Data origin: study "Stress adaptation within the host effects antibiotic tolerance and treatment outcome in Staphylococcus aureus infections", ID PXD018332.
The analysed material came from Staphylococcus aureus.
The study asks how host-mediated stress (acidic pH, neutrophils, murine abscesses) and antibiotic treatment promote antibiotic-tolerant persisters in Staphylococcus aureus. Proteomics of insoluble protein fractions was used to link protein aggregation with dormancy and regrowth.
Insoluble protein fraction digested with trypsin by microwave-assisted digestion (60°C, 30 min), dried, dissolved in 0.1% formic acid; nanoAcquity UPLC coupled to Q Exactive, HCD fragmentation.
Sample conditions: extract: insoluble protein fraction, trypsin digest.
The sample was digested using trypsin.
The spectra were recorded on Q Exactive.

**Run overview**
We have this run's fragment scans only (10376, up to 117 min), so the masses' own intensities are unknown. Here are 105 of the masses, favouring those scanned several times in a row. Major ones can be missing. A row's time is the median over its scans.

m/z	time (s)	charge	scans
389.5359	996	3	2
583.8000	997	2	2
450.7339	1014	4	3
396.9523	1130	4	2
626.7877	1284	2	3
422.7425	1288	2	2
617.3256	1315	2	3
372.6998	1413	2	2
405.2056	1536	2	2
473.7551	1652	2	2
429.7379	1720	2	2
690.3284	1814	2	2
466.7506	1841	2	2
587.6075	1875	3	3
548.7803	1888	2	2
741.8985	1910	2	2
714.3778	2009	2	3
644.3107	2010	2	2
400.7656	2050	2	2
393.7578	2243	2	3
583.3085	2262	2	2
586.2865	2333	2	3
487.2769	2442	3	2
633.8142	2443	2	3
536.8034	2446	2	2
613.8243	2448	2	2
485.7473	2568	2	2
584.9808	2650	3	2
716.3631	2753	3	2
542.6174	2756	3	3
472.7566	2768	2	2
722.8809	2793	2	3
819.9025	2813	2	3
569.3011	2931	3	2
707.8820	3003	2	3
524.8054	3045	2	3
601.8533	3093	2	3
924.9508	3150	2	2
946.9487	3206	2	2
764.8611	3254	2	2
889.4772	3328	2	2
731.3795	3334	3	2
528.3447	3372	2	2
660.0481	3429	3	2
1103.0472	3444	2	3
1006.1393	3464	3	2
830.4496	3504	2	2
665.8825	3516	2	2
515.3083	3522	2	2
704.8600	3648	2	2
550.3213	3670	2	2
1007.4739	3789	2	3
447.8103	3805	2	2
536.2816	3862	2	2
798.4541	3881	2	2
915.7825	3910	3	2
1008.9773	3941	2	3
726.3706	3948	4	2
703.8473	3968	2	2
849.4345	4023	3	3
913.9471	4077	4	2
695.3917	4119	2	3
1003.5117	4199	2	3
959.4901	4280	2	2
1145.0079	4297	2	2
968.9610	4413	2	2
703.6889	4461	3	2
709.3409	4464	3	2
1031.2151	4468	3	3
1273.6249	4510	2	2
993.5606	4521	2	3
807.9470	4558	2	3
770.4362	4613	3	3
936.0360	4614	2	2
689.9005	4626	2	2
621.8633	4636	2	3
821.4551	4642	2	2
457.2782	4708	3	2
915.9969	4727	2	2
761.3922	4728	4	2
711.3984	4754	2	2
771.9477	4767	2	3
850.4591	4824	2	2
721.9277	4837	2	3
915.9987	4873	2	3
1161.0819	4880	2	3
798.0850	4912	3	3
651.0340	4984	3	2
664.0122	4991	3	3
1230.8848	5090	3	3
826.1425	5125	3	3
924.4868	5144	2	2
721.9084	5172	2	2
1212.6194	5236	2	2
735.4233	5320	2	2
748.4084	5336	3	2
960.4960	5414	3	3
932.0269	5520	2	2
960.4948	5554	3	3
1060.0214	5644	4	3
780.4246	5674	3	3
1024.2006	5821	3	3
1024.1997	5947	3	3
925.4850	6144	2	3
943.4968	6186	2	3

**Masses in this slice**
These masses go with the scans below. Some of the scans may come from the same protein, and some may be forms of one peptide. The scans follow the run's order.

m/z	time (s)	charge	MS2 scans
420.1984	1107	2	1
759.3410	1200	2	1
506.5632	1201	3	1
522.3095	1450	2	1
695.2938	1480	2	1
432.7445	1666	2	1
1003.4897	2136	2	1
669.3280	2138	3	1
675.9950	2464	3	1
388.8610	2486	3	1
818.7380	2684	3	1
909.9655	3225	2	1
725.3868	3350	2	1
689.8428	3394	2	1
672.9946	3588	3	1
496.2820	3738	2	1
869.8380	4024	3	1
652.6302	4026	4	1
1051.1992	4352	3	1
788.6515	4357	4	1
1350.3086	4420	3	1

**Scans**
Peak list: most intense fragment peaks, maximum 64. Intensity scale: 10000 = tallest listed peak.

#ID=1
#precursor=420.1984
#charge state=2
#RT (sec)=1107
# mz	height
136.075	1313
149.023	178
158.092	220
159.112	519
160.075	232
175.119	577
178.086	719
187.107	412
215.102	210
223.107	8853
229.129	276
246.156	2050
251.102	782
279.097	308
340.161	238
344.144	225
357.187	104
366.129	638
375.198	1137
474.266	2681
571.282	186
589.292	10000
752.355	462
Matches: {"SYDVEAR": 0.99}
Ions assigned:
mz,ion
175.119,y1
246.156,y2
375.198,y3
474.266,y4
589.292,y5
752.355,y6
251.102,b2
366.129,b3
158.092,y1-17
229.129,y2-17
357.187,y3-18
571.282,y5-18
223.107,a2
187.107,internal-DV-28
215.102,internal-DV
279.097,internal-YD
344.144,internal-DVE
136.075,Y immonium

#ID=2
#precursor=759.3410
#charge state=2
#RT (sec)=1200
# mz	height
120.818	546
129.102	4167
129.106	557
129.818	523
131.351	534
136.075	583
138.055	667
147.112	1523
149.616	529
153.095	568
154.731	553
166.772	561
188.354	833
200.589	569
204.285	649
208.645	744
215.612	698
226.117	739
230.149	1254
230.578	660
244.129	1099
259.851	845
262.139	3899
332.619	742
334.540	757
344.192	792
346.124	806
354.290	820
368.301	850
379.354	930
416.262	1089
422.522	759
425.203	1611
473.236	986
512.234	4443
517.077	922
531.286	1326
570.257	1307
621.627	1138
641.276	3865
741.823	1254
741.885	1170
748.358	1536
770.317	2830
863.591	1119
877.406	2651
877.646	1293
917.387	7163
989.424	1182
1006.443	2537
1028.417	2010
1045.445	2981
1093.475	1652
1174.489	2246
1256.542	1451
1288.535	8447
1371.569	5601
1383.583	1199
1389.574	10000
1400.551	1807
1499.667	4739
Matches: {"KTNEQFEESYDK": 0.99}
Ions assigned:
mz,ion
147.112,y1
262.139,y2
425.203,y3
512.234,y4
641.276,y5
770.317,y6
917.387,y7
1045.445,y8
1174.489,y9
1288.535,y10
1389.574,y11
230.149,b2
344.192,b3
473.236,b4
748.358,b6
877.406,b7
1006.443,b8
1093.475,b9
1256.542,b10
1371.569,b11
129.102,y1-18
244.129,y2-18
1028.417,y8-17
989.424,b8-17
346.124,internal-EES
136.075,Y immonium

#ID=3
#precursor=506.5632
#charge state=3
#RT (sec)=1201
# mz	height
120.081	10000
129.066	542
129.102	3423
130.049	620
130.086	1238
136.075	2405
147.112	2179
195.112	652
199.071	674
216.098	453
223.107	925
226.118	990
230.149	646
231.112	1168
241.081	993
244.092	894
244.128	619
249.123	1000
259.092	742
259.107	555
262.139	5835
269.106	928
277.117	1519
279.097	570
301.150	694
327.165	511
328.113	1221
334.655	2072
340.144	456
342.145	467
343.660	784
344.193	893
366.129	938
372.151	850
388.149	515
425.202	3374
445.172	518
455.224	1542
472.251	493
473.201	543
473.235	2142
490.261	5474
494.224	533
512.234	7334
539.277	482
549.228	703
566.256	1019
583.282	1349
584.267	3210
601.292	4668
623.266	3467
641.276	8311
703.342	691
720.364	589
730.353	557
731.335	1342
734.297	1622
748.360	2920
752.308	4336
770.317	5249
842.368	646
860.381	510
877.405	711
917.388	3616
The same neutral mass as scan 2, at another charge and at about the same time. The peaks in common include scan 2's b7, y1, y2, y3, y4, y5, y6 and y7.
Matches: {"KTNEQFEESYDK": 0.99}
Ions assigned:
mz,ion
147.112,y1
262.139,y2
425.202,y3
512.234,y4
641.276,y5
770.317,y6
917.388,y7
230.149,b2
344.193,b3
473.235,b4
601.292,b5
301.150,b5(2+)
748.360,b6
877.405,b7
129.102,y1-18
130.086,y1-17
244.128,y2-18
494.224,y4-18
623.266,y5-18
752.308,y6-18
327.165,b3-17
455.224,b4-18
583.282,b5-18
584.267,b5-17
730.353,b6-18
731.335,b6-17
860.381,b7-17
720.364,a6
216.098,internal-TN
241.081,internal-EE-18
244.092,internal-NE
249.123,internal-FE-28
259.092,internal-EE
259.107,internal-FE-18
277.117,internal-FE
279.097,internal-YD
366.129,internal-SYD
372.151,internal-NEQ
473.201,internal-TNEQ
120.081,F immonium
136.075,Y immonium

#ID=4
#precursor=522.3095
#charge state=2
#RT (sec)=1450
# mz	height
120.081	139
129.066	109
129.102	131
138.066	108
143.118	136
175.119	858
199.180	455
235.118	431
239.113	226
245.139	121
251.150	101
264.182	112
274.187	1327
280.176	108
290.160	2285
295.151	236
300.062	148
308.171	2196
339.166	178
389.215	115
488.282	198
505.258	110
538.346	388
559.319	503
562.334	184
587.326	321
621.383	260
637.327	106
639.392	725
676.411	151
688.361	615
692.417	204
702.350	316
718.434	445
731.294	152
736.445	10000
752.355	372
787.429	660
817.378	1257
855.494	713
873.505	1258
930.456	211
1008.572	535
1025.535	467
Matches: {"GLHPTLIHR": 0.99}
Ions assigned:
mz,ion
175.119,y1
538.346,y4
639.392,y5
736.445,y6
873.505,y7
308.171,b3
295.151,y2-17
621.383,y5-18
718.434,y6-18
855.494,y7-18
290.160,b3-18
143.118,a2
280.176,a3
235.118,internal-HP
251.150,internal-LH
562.334,internal-PTLIH

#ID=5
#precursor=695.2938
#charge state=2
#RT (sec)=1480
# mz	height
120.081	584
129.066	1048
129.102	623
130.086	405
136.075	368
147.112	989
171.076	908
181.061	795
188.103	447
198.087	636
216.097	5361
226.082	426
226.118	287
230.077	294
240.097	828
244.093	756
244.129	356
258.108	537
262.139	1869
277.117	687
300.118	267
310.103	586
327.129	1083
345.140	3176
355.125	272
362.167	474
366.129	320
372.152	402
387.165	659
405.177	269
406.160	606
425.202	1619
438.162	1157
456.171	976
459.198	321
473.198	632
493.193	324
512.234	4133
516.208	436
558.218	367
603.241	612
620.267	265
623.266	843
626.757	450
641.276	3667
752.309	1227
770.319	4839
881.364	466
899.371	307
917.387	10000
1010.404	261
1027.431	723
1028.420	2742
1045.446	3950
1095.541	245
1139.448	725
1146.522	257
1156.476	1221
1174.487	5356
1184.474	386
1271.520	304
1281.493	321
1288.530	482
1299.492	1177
Against scan 2, this peptide measures about 128.09 Da lighter. The peaks in common include that scan's y3, y4, y5, y6, y7, y8, y9 and y10. Shifted by that mass: that scan's b3 to 216.097 (b2 here), b4 to 345.140 (b3 here), b6 to 620.267 (b5 here).
Matches: {"TNEQFEESYDK": 0.99}
Ions assigned:
mz,ion
147.112,y1
262.139,y2
425.202,y3
512.234,y4
641.276,y5
770.319,y6
917.387,y7
459.198,y7(2+)
1045.446,y8
1174.487,y9
1288.530,y10
216.097,b2
345.140,b3
473.198,b4
620.267,b5
129.102,y1-18
130.086,y1-17
244.129,y2-18
623.266,y5-18
752.309,y6-18
899.371,y7-18
1027.431,y8-18
1028.420,y8-17
1156.476,y9-18
198.087,b2-18
327.129,b3-18
456.171,b4-17
603.241,b5-17
188.103,a2
226.082,internal-NE-18
240.097,internal-EQ-18
244.093,internal-NE
258.108,internal-EQ
277.117,internal-FE
366.129,internal-SYD
372.152,internal-NEQ
387.165,internal-EQF-18
405.177,internal-EQF
406.160,internal-FEE
493.193,internal-FEES
120.081,F immonium
136.075,Y immonium

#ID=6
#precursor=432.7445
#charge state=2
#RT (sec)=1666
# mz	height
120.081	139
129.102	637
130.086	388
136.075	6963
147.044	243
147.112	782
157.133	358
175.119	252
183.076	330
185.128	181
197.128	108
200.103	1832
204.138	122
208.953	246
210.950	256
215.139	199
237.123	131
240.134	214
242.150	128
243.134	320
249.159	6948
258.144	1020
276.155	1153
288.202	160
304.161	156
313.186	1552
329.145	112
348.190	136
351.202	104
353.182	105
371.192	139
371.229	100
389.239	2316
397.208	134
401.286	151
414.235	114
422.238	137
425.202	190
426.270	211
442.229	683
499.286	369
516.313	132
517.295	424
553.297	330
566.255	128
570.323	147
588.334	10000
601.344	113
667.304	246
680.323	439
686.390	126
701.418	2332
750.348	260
Matches: {"YIAQLEK": 0.99}
Ions assigned:
mz,ion
147.112,y1
276.155,y2
389.239,y3
517.295,y4
588.334,y5
701.418,y6
348.190,b3
129.102,y1-18
130.086,y1-17
258.144,y2-18
371.229,y3-18
499.286,y4-18
570.323,y5-18
249.159,a2
157.133,internal-IA-28
185.128,internal-IA
200.103,internal-AQ
215.139,internal-LE-28
242.150,internal-QL
243.134,internal-LE
313.186,internal-IAQ
353.182,internal-QLE-18
371.192,internal-QLE
426.270,internal-IAQL
442.229,internal-AQLE
136.075,Y immonium

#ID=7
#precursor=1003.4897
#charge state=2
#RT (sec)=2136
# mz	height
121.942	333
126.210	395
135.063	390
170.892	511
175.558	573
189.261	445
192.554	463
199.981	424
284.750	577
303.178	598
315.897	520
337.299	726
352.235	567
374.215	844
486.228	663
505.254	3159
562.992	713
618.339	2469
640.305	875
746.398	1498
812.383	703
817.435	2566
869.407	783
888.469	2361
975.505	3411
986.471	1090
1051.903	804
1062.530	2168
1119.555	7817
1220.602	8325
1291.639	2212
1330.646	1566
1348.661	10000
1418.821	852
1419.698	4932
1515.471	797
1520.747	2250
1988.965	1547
Matches: {"LSNGNTAGATGSSAAQIMAQR": 0.99}
Ions assigned:
mz,ion
303.178,y2
374.215,y3
505.254,y4
618.339,y5
746.398,y6
817.435,y7
888.469,y8
975.505,y9
1062.530,y10
1119.555,y11
1220.602,y12
1291.639,y13
1348.661,y14
1419.698,y15
1520.747,y16
486.228,b5
1330.646,y14-18
640.305,b7-18
869.407,b10-18

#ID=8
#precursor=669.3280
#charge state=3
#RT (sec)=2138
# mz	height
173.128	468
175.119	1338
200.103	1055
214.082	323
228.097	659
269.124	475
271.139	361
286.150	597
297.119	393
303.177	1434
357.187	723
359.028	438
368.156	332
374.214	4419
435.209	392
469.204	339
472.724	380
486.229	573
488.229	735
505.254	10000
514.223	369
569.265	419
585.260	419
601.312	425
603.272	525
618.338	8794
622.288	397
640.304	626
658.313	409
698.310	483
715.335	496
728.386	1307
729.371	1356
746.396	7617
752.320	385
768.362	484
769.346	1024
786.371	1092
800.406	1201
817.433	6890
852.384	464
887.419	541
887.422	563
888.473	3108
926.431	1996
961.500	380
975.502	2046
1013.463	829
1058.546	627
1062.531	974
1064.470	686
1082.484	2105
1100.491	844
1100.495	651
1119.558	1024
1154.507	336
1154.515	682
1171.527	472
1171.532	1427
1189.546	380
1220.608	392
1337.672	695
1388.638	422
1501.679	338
The same neutral mass as scan 7, at another charge and at about the same time. The peaks in common include that scan's y5, y6, y7, y8, y9, y10, y11 and y12.
Matches: {"LSNGNTAGATGSSAAQIMAQR": 0.99}
Ions assigned:
mz,ion
175.119,y1
303.177,y2
374.214,y3
505.254,y4
618.338,y5
746.396,y6
817.433,y7
888.473,y8
975.502,y9
1062.531,y10
1119.558,y11
1220.608,y12
486.229,b5
658.313,b7
715.335,b8
786.371,b9
887.422,b10
1189.546,b14
1388.638,b16
286.150,y2-17
357.187,y3-17
488.229,y4-17
601.312,y5-17
729.371,y6-17
800.406,y7-17
469.204,b5-17
569.265,b6-18
640.304,b7-18
698.310,b8-17
768.362,b9-18
769.346,b9-17
926.431,b11-18
1013.463,b12-18
1100.495,b13-18
1171.532,b14-18
173.128,a2
200.103,internal-AQ
271.139,internal-AAQ

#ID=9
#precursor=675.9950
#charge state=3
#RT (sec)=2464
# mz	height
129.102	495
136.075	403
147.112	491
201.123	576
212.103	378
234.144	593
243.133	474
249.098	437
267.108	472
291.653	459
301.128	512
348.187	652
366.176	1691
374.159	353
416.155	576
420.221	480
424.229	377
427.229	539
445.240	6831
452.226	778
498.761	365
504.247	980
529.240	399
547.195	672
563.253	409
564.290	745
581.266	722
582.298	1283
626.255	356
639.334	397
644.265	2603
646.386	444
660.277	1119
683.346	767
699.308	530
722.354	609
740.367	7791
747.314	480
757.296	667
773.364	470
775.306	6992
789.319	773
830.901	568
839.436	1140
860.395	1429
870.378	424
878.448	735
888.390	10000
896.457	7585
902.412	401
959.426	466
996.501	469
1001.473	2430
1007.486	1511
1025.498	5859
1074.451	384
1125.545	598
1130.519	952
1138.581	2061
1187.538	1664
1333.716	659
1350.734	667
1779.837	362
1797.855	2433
Matches: {"VEHYDMIIEGVGTHPNSK": 0.99}
Ions assigned:
mz,ion
147.112,y1
234.144,y2
348.187,y3
445.240,y4
582.298,y5
291.653,y5(2+)
683.346,y6
740.367,y7
839.436,y8
420.221,y8(2+)
896.457,y9
1025.498,y10
1138.581,y11
830.901,y15(2+)
1797.855,y16
366.176,b3
529.240,b4
644.265,b5
775.306,b6
888.390,b7
1001.473,b8
1130.519,b9
1187.538,b10
129.102,y1-18
427.229,y4-18
564.290,y5-18
722.354,y7-18
878.448,y9-18
1007.486,y10-18
504.247,y10-18(2+)
1779.837,y16-18
626.255,b5-18
757.296,b6-18
870.378,b7-18
201.123,a2
747.314,a6
860.395,a7
212.103,internal-PN
243.133,internal-IE
249.098,internal-EH-18
267.108,internal-EH
301.128,internal-HY
416.155,internal-HYD
547.195,internal-HYDM
136.075,Y immonium

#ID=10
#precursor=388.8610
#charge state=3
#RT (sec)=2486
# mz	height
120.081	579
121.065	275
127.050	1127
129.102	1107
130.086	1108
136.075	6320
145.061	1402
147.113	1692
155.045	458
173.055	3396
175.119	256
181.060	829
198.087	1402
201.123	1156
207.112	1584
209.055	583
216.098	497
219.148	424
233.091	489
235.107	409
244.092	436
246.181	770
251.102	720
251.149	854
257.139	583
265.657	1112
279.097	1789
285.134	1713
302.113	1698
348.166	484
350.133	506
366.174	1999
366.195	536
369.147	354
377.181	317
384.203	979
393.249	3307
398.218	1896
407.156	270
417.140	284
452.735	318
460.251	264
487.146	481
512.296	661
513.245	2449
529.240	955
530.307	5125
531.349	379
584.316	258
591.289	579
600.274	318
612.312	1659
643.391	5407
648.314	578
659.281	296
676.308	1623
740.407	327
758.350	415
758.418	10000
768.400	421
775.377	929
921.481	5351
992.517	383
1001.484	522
Matches: {"DGAYDIHFVK": 0.99}
Ions assigned:
mz,ion
147.113,y1
246.181,y2
393.249,y3
530.307,y4
265.657,y4(2+)
643.391,y5
758.418,y6
921.481,y7
992.517,y8
173.055,b2
244.092,b3
407.156,b4
129.102,y1-18
130.086,y1-17
512.296,y4-18
740.407,y6-18
452.735,y7-17(2+)
155.045,b2-18
145.061,a2
216.098,a3
207.112,internal-AY-28
235.107,internal-AY
251.102,internal-YD-28
251.149,internal-IH
257.139,internal-HF-28
279.097,internal-YD
285.134,internal-HF
350.133,internal-AYD
366.174,internal-DIH
384.203,internal-HFV
398.218,internal-IHF
513.245,internal-DIHF
529.240,internal-YDIH
120.081,F immonium
136.075,Y immonium

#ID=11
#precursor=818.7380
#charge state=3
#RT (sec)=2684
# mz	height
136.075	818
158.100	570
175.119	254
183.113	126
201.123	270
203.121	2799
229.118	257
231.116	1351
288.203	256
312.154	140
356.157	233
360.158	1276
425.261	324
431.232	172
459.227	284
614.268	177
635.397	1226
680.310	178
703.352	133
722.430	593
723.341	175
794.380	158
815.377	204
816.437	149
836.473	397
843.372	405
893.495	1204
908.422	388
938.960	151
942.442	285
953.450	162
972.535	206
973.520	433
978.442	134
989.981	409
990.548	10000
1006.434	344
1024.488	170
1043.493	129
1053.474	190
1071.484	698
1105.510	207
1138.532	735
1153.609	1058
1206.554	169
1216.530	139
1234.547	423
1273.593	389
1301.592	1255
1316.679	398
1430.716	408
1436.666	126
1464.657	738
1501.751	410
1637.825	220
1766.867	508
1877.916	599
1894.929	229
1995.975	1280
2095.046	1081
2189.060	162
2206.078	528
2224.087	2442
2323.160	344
Matches: {"MVEVTQGAHANYYPGNSPLHLR": 0.99}
Ions assigned:
mz,ion
175.119,y1
288.203,y2
425.261,y3
635.397,y5
722.430,y6
836.473,y7
893.495,y8
990.548,y9
1153.609,y10
1316.679,y11
1430.716,y12
1501.751,y13
1766.867,y16
1894.929,y17
1995.975,y18
2095.046,y19
2224.087,y20
2323.160,y21
231.116,b2
360.158,b3
459.227,b4
953.450,b9
1024.488,b10
1138.532,b11
1301.592,b12
1464.657,b13
972.535,y9-18
973.520,y9-17
1877.916,y17-17
938.960,y17-18(2+)
989.981,y18-17(2+)
2206.078,y20-18
203.121,a2
431.232,a4
1273.593,a12
1436.666,a13
183.113,internal-VT-18
201.123,internal-VT
229.118,internal-VE
356.157,internal-PGNS
136.075,Y immonium

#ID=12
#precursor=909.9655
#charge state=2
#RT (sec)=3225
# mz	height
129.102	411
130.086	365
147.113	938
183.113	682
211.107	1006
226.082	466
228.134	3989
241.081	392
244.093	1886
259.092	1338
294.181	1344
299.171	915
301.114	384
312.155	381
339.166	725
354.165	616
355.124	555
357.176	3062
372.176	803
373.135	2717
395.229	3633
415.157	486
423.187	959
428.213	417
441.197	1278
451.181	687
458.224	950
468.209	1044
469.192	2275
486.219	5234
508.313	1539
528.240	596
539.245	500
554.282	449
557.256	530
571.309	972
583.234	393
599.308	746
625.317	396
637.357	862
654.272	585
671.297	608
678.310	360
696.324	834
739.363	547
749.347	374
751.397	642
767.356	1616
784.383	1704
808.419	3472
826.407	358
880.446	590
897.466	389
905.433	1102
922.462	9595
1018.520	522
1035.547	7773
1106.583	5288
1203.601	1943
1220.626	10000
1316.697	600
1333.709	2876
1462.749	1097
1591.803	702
Matches: {"LNEEINAINGNEITFK": 0.99}
Ions assigned:
mz,ion
147.113,y1
294.181,y2
395.229,y3
508.313,y4
637.357,y5
751.397,y6
808.419,y7
922.462,y8
1035.547,y9
1106.583,y10
1220.626,y11
1333.709,y12
1462.749,y13
1591.803,y14
228.134,b2
357.176,b3
486.219,b4
599.308,b5
784.383,b7
897.466,b8
129.102,y1-18
130.086,y1-17
905.433,y8-17
1018.520,y9-17
1203.601,y11-17
211.107,b2-17
339.166,b3-18
468.209,b4-18
469.192,b4-17
696.324,b6-17
767.356,b7-17
880.446,b8-17
458.224,a4
571.309,a5
226.082,internal-NE-18
241.081,internal-EE-18
244.093,internal-NE
259.092,internal-EE
299.171,internal-INA
301.114,internal-GNE
354.165,internal-EEI-18
355.124,internal-NEE-18
372.176,internal-EEI
373.135,internal-NEE
415.157,internal-NGNE
428.213,internal-EINA

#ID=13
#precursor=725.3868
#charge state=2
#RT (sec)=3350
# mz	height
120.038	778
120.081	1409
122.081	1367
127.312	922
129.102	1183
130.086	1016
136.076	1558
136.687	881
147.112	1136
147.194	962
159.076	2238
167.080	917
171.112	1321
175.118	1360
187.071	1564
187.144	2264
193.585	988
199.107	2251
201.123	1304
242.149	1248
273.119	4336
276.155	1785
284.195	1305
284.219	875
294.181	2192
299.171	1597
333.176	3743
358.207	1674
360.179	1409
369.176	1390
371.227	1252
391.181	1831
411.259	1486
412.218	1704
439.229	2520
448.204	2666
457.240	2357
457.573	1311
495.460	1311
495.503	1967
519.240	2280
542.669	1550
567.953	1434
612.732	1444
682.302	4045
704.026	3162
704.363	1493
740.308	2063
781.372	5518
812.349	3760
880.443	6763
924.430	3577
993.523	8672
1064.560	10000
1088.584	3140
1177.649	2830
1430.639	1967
Matches: {"SANIALVVYADGEK": 0.90}
Ions assigned:
mz,ion
147.112,y1
276.155,y2
333.176,y3
448.204,y4
519.240,y5
682.302,y6
781.372,y7
880.443,y8
993.523,y9
1064.560,y10
1177.649,y11
159.076,b2
273.119,b3
457.240,b5
129.102,y1-18
130.086,y1-17
369.176,b4-17
439.229,b5-18
187.071,internal-AD
284.195,internal-ALV
299.171,internal-ANI
136.076,Y immonium

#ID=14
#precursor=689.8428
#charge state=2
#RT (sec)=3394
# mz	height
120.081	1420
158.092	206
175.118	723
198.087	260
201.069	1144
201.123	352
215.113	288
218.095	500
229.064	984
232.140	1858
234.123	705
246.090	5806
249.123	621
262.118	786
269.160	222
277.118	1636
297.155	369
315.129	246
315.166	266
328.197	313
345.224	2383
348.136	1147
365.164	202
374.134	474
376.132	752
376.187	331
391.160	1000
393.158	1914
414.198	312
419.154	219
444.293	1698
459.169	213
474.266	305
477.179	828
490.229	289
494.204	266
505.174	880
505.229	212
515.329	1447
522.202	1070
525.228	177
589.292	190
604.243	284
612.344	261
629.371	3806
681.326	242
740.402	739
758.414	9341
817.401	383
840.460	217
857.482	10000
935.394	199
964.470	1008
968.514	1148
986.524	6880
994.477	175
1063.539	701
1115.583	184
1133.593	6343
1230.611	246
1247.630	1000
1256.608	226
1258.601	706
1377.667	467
Matches: {"SLAGGM(+15.99)PM(+15.99)SAIVGR": 0.80, "SLAGGM(+15.99)PM(+15.99)SAVIGR": 0.10}
The order of two neighbouring residues is in doubt.
Ions assigned (top candidate):
mz,ion
175.118,y1
232.140,y2
444.293,y4
515.329,y5
201.123,b2
935.394,b10
158.092,y1-17
215.113,y2-17
681.326,parent-17(2+)

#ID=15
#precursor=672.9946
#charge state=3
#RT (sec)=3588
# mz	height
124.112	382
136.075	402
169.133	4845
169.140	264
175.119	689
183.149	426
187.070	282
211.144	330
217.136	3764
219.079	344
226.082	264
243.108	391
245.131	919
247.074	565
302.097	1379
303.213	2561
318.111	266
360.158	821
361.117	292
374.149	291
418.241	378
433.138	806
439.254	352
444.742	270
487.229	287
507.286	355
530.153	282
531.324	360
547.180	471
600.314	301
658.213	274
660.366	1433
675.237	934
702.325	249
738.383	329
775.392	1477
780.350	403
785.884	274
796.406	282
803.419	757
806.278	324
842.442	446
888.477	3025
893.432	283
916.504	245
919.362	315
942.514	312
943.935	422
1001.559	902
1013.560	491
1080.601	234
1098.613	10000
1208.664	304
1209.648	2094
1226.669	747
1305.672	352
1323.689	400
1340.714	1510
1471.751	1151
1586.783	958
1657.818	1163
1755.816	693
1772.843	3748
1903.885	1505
Matches: {"LMDADMNQPILDELDKR": 0.99}
Ions assigned:
mz,ion
175.119,y1
303.213,y2
418.241,y3
531.324,y4
660.366,y5
775.392,y6
888.477,y7
444.742,y7(2+)
1001.559,y8
1098.613,y9
1226.669,y10
1340.714,y11
1471.751,y12
1586.783,y13
1657.818,y14
1772.843,y15
1903.885,y16
245.131,b2
360.158,b3
919.362,b8
1080.601,y9-18
1208.664,y10-18
1209.648,y10-17
1323.689,y11-17
1755.816,y15-17
943.935,y16-17(2+)
217.136,a2
183.149,internal-PI-28
187.070,internal-DA
211.144,internal-PI
219.079,internal-MD-28
243.108,internal-NQ
247.074,internal-MD
302.097,internal-DAD
318.111,internal-MDA
361.117,internal-DMN
374.149,internal-MNQ
433.138,internal-MDAD
439.254,internal-PILD

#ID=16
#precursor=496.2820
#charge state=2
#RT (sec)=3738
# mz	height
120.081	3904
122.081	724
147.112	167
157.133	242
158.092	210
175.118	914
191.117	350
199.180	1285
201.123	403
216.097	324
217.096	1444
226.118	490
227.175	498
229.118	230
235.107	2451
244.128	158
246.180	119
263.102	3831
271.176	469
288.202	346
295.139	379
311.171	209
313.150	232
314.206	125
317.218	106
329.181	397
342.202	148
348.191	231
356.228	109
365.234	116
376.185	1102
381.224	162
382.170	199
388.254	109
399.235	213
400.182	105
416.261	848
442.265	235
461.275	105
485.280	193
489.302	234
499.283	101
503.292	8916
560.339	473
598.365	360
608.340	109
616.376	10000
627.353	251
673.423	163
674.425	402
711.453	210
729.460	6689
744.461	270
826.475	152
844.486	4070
Matches: {"FDILSQLR": 0.99}
Ions assigned:
mz,ion
175.118,y1
288.202,y2
416.261,y3
503.292,y4
616.376,y5
729.460,y6
365.234,y6(2+)
844.486,y7
263.102,b2
376.185,b3
158.092,y1-17
271.176,y2-17
399.235,y3-17
485.280,y4-18
598.365,y5-18
711.453,y6-18
356.228,y6-18(2+)
826.475,y7-18
235.107,a2
348.191,a3
199.180,internal-IL-28
201.123,internal-LS
216.097,internal-SQ
227.175,internal-IL
229.118,internal-DI
311.171,internal-LSQ-18
314.206,internal-ILS
329.181,internal-LSQ
342.202,internal-DIL
442.265,internal-ILSQ
120.081,F immonium

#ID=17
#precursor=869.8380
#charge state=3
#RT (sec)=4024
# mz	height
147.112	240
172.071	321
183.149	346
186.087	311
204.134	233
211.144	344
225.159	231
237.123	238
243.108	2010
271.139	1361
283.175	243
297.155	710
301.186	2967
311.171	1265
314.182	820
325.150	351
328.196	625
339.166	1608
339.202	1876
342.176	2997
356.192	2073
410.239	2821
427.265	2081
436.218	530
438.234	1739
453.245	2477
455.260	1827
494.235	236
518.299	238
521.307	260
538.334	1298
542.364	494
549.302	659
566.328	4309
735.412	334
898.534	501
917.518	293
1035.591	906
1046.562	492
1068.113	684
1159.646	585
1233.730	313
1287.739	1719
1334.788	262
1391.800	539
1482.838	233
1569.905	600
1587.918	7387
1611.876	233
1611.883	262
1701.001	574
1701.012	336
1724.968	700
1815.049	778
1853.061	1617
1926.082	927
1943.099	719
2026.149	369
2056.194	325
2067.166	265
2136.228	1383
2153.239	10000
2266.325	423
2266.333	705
Matches: {"VGNALPLQNIPVGTVVHNIELKPGK": 0.99}
Ions assigned:
mz,ion
147.112,y1
204.134,y2
301.186,y3
542.364,y5
898.534,y8
1035.591,y9
518.299,y9(2+)
1233.730,y11
1334.788,y12
1391.800,y13
1587.918,y15
1701.001,y16
1815.049,y17
1943.099,y18
2056.194,y19
2153.239,y20
2266.325,y21
271.139,b3
342.176,b4
455.260,b5
283.175,y3-18
1569.905,y15-18
1926.082,y18-17
2136.228,y20-17
1068.113,y20-18(2+)
325.150,b4-17
438.234,b5-17
314.182,a4
427.265,a5
172.071,internal-GN
183.149,internal-LP-28
186.087,internal-NA
211.144,internal-LP
243.108,internal-QN
339.202,internal-PLQ
356.192,internal-LQN
453.245,internal-PLQN
494.235,internal-HNIE
566.328,internal-PLQNI

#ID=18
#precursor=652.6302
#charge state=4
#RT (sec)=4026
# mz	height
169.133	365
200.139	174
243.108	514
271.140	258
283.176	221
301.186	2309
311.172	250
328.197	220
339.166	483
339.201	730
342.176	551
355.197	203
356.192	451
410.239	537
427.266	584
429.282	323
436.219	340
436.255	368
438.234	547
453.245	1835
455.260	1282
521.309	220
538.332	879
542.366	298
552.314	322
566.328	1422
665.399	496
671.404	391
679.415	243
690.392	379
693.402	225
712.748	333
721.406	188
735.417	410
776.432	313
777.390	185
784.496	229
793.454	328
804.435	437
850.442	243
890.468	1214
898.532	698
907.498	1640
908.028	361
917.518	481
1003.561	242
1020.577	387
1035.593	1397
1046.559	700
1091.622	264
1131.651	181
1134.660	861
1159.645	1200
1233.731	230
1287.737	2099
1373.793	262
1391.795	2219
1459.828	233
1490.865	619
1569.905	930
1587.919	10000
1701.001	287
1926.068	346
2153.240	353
The same neutral mass as scan 17, in a different charge state and at about the same time. The peaks in common include scan 17's y5, y8, y9, y11, y13, y15, y16 and y20.
Matches: {"VGNALPLQNIPVGTVVHNIELKPGK": 0.99}
Ions assigned:
mz,ion
301.186,y3
429.282,y4
542.366,y5
671.404,y6
784.496,y7
898.532,y8
1035.593,y9
1134.660,y10
1233.731,y11
1391.795,y13
1490.865,y14
1587.919,y15
1701.001,y16
908.028,y17(2+)
2153.240,y20
271.140,b3
342.176,b4
455.260,b5
552.314,b6
665.399,b7
793.454,b8
907.498,b9
1020.577,b10
283.176,y3-18
1373.793,y13-18
1569.905,y15-18
1926.068,y18-17
438.234,b5-17
776.432,b8-17
890.468,b9-17
1003.561,b10-17
427.266,a5
243.108,internal-QN
339.201,internal-PLQ
355.197,internal-PVGT
356.192,internal-LQN
453.245,internal-PLQN
566.328,internal-PLQNI

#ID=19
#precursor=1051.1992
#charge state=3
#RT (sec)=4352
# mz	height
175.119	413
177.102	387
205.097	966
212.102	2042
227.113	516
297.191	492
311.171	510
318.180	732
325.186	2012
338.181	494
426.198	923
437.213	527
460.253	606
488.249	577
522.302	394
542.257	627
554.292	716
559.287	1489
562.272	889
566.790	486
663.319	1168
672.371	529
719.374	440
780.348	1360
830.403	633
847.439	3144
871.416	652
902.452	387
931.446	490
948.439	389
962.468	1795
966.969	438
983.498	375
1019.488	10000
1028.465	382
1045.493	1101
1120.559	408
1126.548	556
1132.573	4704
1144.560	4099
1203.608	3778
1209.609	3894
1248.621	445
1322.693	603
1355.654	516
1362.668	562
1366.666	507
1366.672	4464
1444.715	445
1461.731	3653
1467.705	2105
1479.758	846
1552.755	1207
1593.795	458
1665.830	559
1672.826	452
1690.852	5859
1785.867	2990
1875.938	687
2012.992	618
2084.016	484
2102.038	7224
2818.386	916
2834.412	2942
Matches: {"GFIPVNDKFETNVPNIYAIGDIATSHYR": 0.99}
Ions assigned:
mz,ion
175.119,y1
338.181,y2
562.272,y4
663.319,y5
847.439,y7
962.468,y8
1019.488,y9
1132.573,y10
566.790,y10(2+)
1203.608,y11
1366.672,y12
1479.758,y13
1593.795,y14
1690.852,y15
2834.412,y25
205.097,b2
318.180,b3
1248.621,b11
1362.668,b12
1461.731,b13
1672.826,b15
1209.609,b22(2+)
1444.715,b13-17
1144.560,b21-17(2+)
177.102,a2
212.102,internal-PN
311.171,internal-PVN
325.186,internal-PNI
426.198,internal-PVND
488.249,internal-PNIY
554.292,internal-PVNDK
559.287,internal-PNIYA
672.371,internal-PNIYAI

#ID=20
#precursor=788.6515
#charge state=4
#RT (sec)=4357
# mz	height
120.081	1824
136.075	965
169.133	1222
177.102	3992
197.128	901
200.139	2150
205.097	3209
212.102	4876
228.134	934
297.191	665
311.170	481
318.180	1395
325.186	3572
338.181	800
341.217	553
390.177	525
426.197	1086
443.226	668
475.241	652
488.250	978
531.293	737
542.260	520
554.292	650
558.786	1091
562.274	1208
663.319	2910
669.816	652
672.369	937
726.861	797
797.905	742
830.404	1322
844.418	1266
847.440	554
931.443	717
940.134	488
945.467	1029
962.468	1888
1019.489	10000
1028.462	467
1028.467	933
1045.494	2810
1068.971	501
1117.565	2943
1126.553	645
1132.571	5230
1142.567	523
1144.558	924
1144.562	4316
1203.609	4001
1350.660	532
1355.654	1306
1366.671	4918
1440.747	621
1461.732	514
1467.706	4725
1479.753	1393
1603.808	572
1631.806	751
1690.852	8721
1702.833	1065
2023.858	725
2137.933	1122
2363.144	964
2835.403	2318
The same neutral mass as scan 19, at another charge and at about the same time. The peaks in common include that scan's y7, y8, y9, y10, y11, y12, y13 and y15.
Matches: {"GFIPVNDKFETNVPNIYAIGDIATSHYR": 0.99}
Ions assigned:
mz,ion
338.181,y2
475.241,y3
562.274,y4
663.319,y5
847.440,y7
962.468,y8
1019.489,y9
1132.571,y10
1203.609,y11
1366.671,y12
1479.753,y13
1690.852,y15
945.467,y25(3+)
205.097,b2
318.180,b3
1461.732,b13
1144.562,b21-17(2+)
177.102,a2
169.133,internal-PV-28
197.128,internal-PV
200.139,internal-NI-28
212.102,internal-PN
228.134,internal-NI
311.170,internal-PVN
325.186,internal-PNI
426.197,internal-PVND
488.250,internal-PNIY
554.292,internal-PVNDK
672.369,internal-PNIYAI
120.081,F immonium
136.075,Y immonium

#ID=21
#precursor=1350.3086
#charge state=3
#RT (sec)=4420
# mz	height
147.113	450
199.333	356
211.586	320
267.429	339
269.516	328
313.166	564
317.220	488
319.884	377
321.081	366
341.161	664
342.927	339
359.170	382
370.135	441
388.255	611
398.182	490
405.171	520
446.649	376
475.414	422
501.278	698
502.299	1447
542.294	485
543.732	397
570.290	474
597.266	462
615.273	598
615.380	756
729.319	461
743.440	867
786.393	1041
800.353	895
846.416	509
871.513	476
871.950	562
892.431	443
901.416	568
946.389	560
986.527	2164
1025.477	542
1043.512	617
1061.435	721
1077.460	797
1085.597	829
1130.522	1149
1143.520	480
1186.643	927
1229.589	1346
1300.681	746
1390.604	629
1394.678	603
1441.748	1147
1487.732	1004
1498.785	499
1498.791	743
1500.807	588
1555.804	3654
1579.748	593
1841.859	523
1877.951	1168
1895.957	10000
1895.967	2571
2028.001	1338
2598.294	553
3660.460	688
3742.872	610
Matches: {"ESNGQVNAYNPSGASGLFQTMPGWGPTNTVDQQINAAVK": 0.99}
Ions assigned:
mz,ion
147.113,y1
317.220,y3
388.255,y4
502.299,y5
615.380,y6
743.440,y7
986.527,y9
1085.597,y10
1186.643,y11
1300.681,y12
1498.785,y14
1555.804,y15
1895.957,y18
1394.678,y27(2+)
615.273,b6
729.319,b7
800.353,b8
1077.460,b10
1877.951,y18-18
370.135,b4-18
597.266,b6-18
946.389,b9-17
341.161,internal-PGW
398.182,internal-PGWG
Apparently also in the isolation window: NMITGAAQMDGGILVVSAADGPMPQTR (2+, m/z 1351.16): y4 501.278, y7 786.393, y8 901.416, y11 1130.522, y12 1229.589, y14 1441.748

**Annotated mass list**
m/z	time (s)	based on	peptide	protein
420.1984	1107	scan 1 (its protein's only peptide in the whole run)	SYDVEAR	Aminopeptidase (A0AB37XS82) (rests on one peptide)
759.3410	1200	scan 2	KTNEQFEESYDK	cdr
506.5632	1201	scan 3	KTNEQFEESYDK	cdr
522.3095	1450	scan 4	GLHPTLIHR	cdr
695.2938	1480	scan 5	TNEQFEESYDK	cdr
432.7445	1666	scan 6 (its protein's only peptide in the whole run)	YIAQLEK	mntC (rests on one peptide)
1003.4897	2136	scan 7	LSNGNTAGATGSSAAQIMAQR	isaA
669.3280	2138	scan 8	LSNGNTAGATGSSAAQIMAQR	isaA
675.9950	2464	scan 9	VEHYDMIIEGVGTHPNSK	cdr
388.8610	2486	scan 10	DGAYDIHFVK	isaA
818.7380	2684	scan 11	MVEVTQGAHANYYPGNSPLHLR	cdr
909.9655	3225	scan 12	LNEEINAINGNEITFK	a variant or close relative of cdr
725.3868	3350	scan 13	SANIALVVYADGEK	rplB
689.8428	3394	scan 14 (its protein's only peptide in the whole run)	SLAGGM(+15.99)PM(+15.99)SAIVGR (uncertain)	(S)-3-amino-2-methylpropionate transaminase (A0A0U1MTW1), if the peptide is right (rests on one peptide)
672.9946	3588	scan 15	LMDADMNQPILDELDKR	cdr
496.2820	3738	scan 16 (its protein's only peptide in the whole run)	FDILSQLR	cdnD (rests on one peptide)
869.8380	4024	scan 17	VGNALPLQNIPVGTVVHNIELKPGK	rplB
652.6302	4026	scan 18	VGNALPLQNIPVGTVVHNIELKPGK	rplB
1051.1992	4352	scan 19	GFIPVNDKFETNVPNIYAIGDIATSHYR	cdr
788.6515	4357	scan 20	GFIPVNDKFETNVPNIYAIGDIATSHYR	cdr
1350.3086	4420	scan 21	ESNGQVNAYNPSGASGLFQTMPGWGPTNTVDQQINAAVK	isaA

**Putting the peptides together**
- Scans 2, 3, 4, 5, 9, 11, 12, 15, 19 and 20: 8 peptides of Coenzyme A disulfide reductase (cdr, Q99VC0) or of its close relatives.
- Scans 7, 8, 10 and 21: 3 peptides of Probable transglycosylase IsaA (isaA, P60158). These scans cover residues 57-66, 148-168 and 183-221 of its 233 residues.
- Scans 13, 17 and 18: 2 peptides of Large ribosomal subunit protein uL2 (rplB, P60431). These scans cover residues 88-101 and 126-150 of its 277 residues.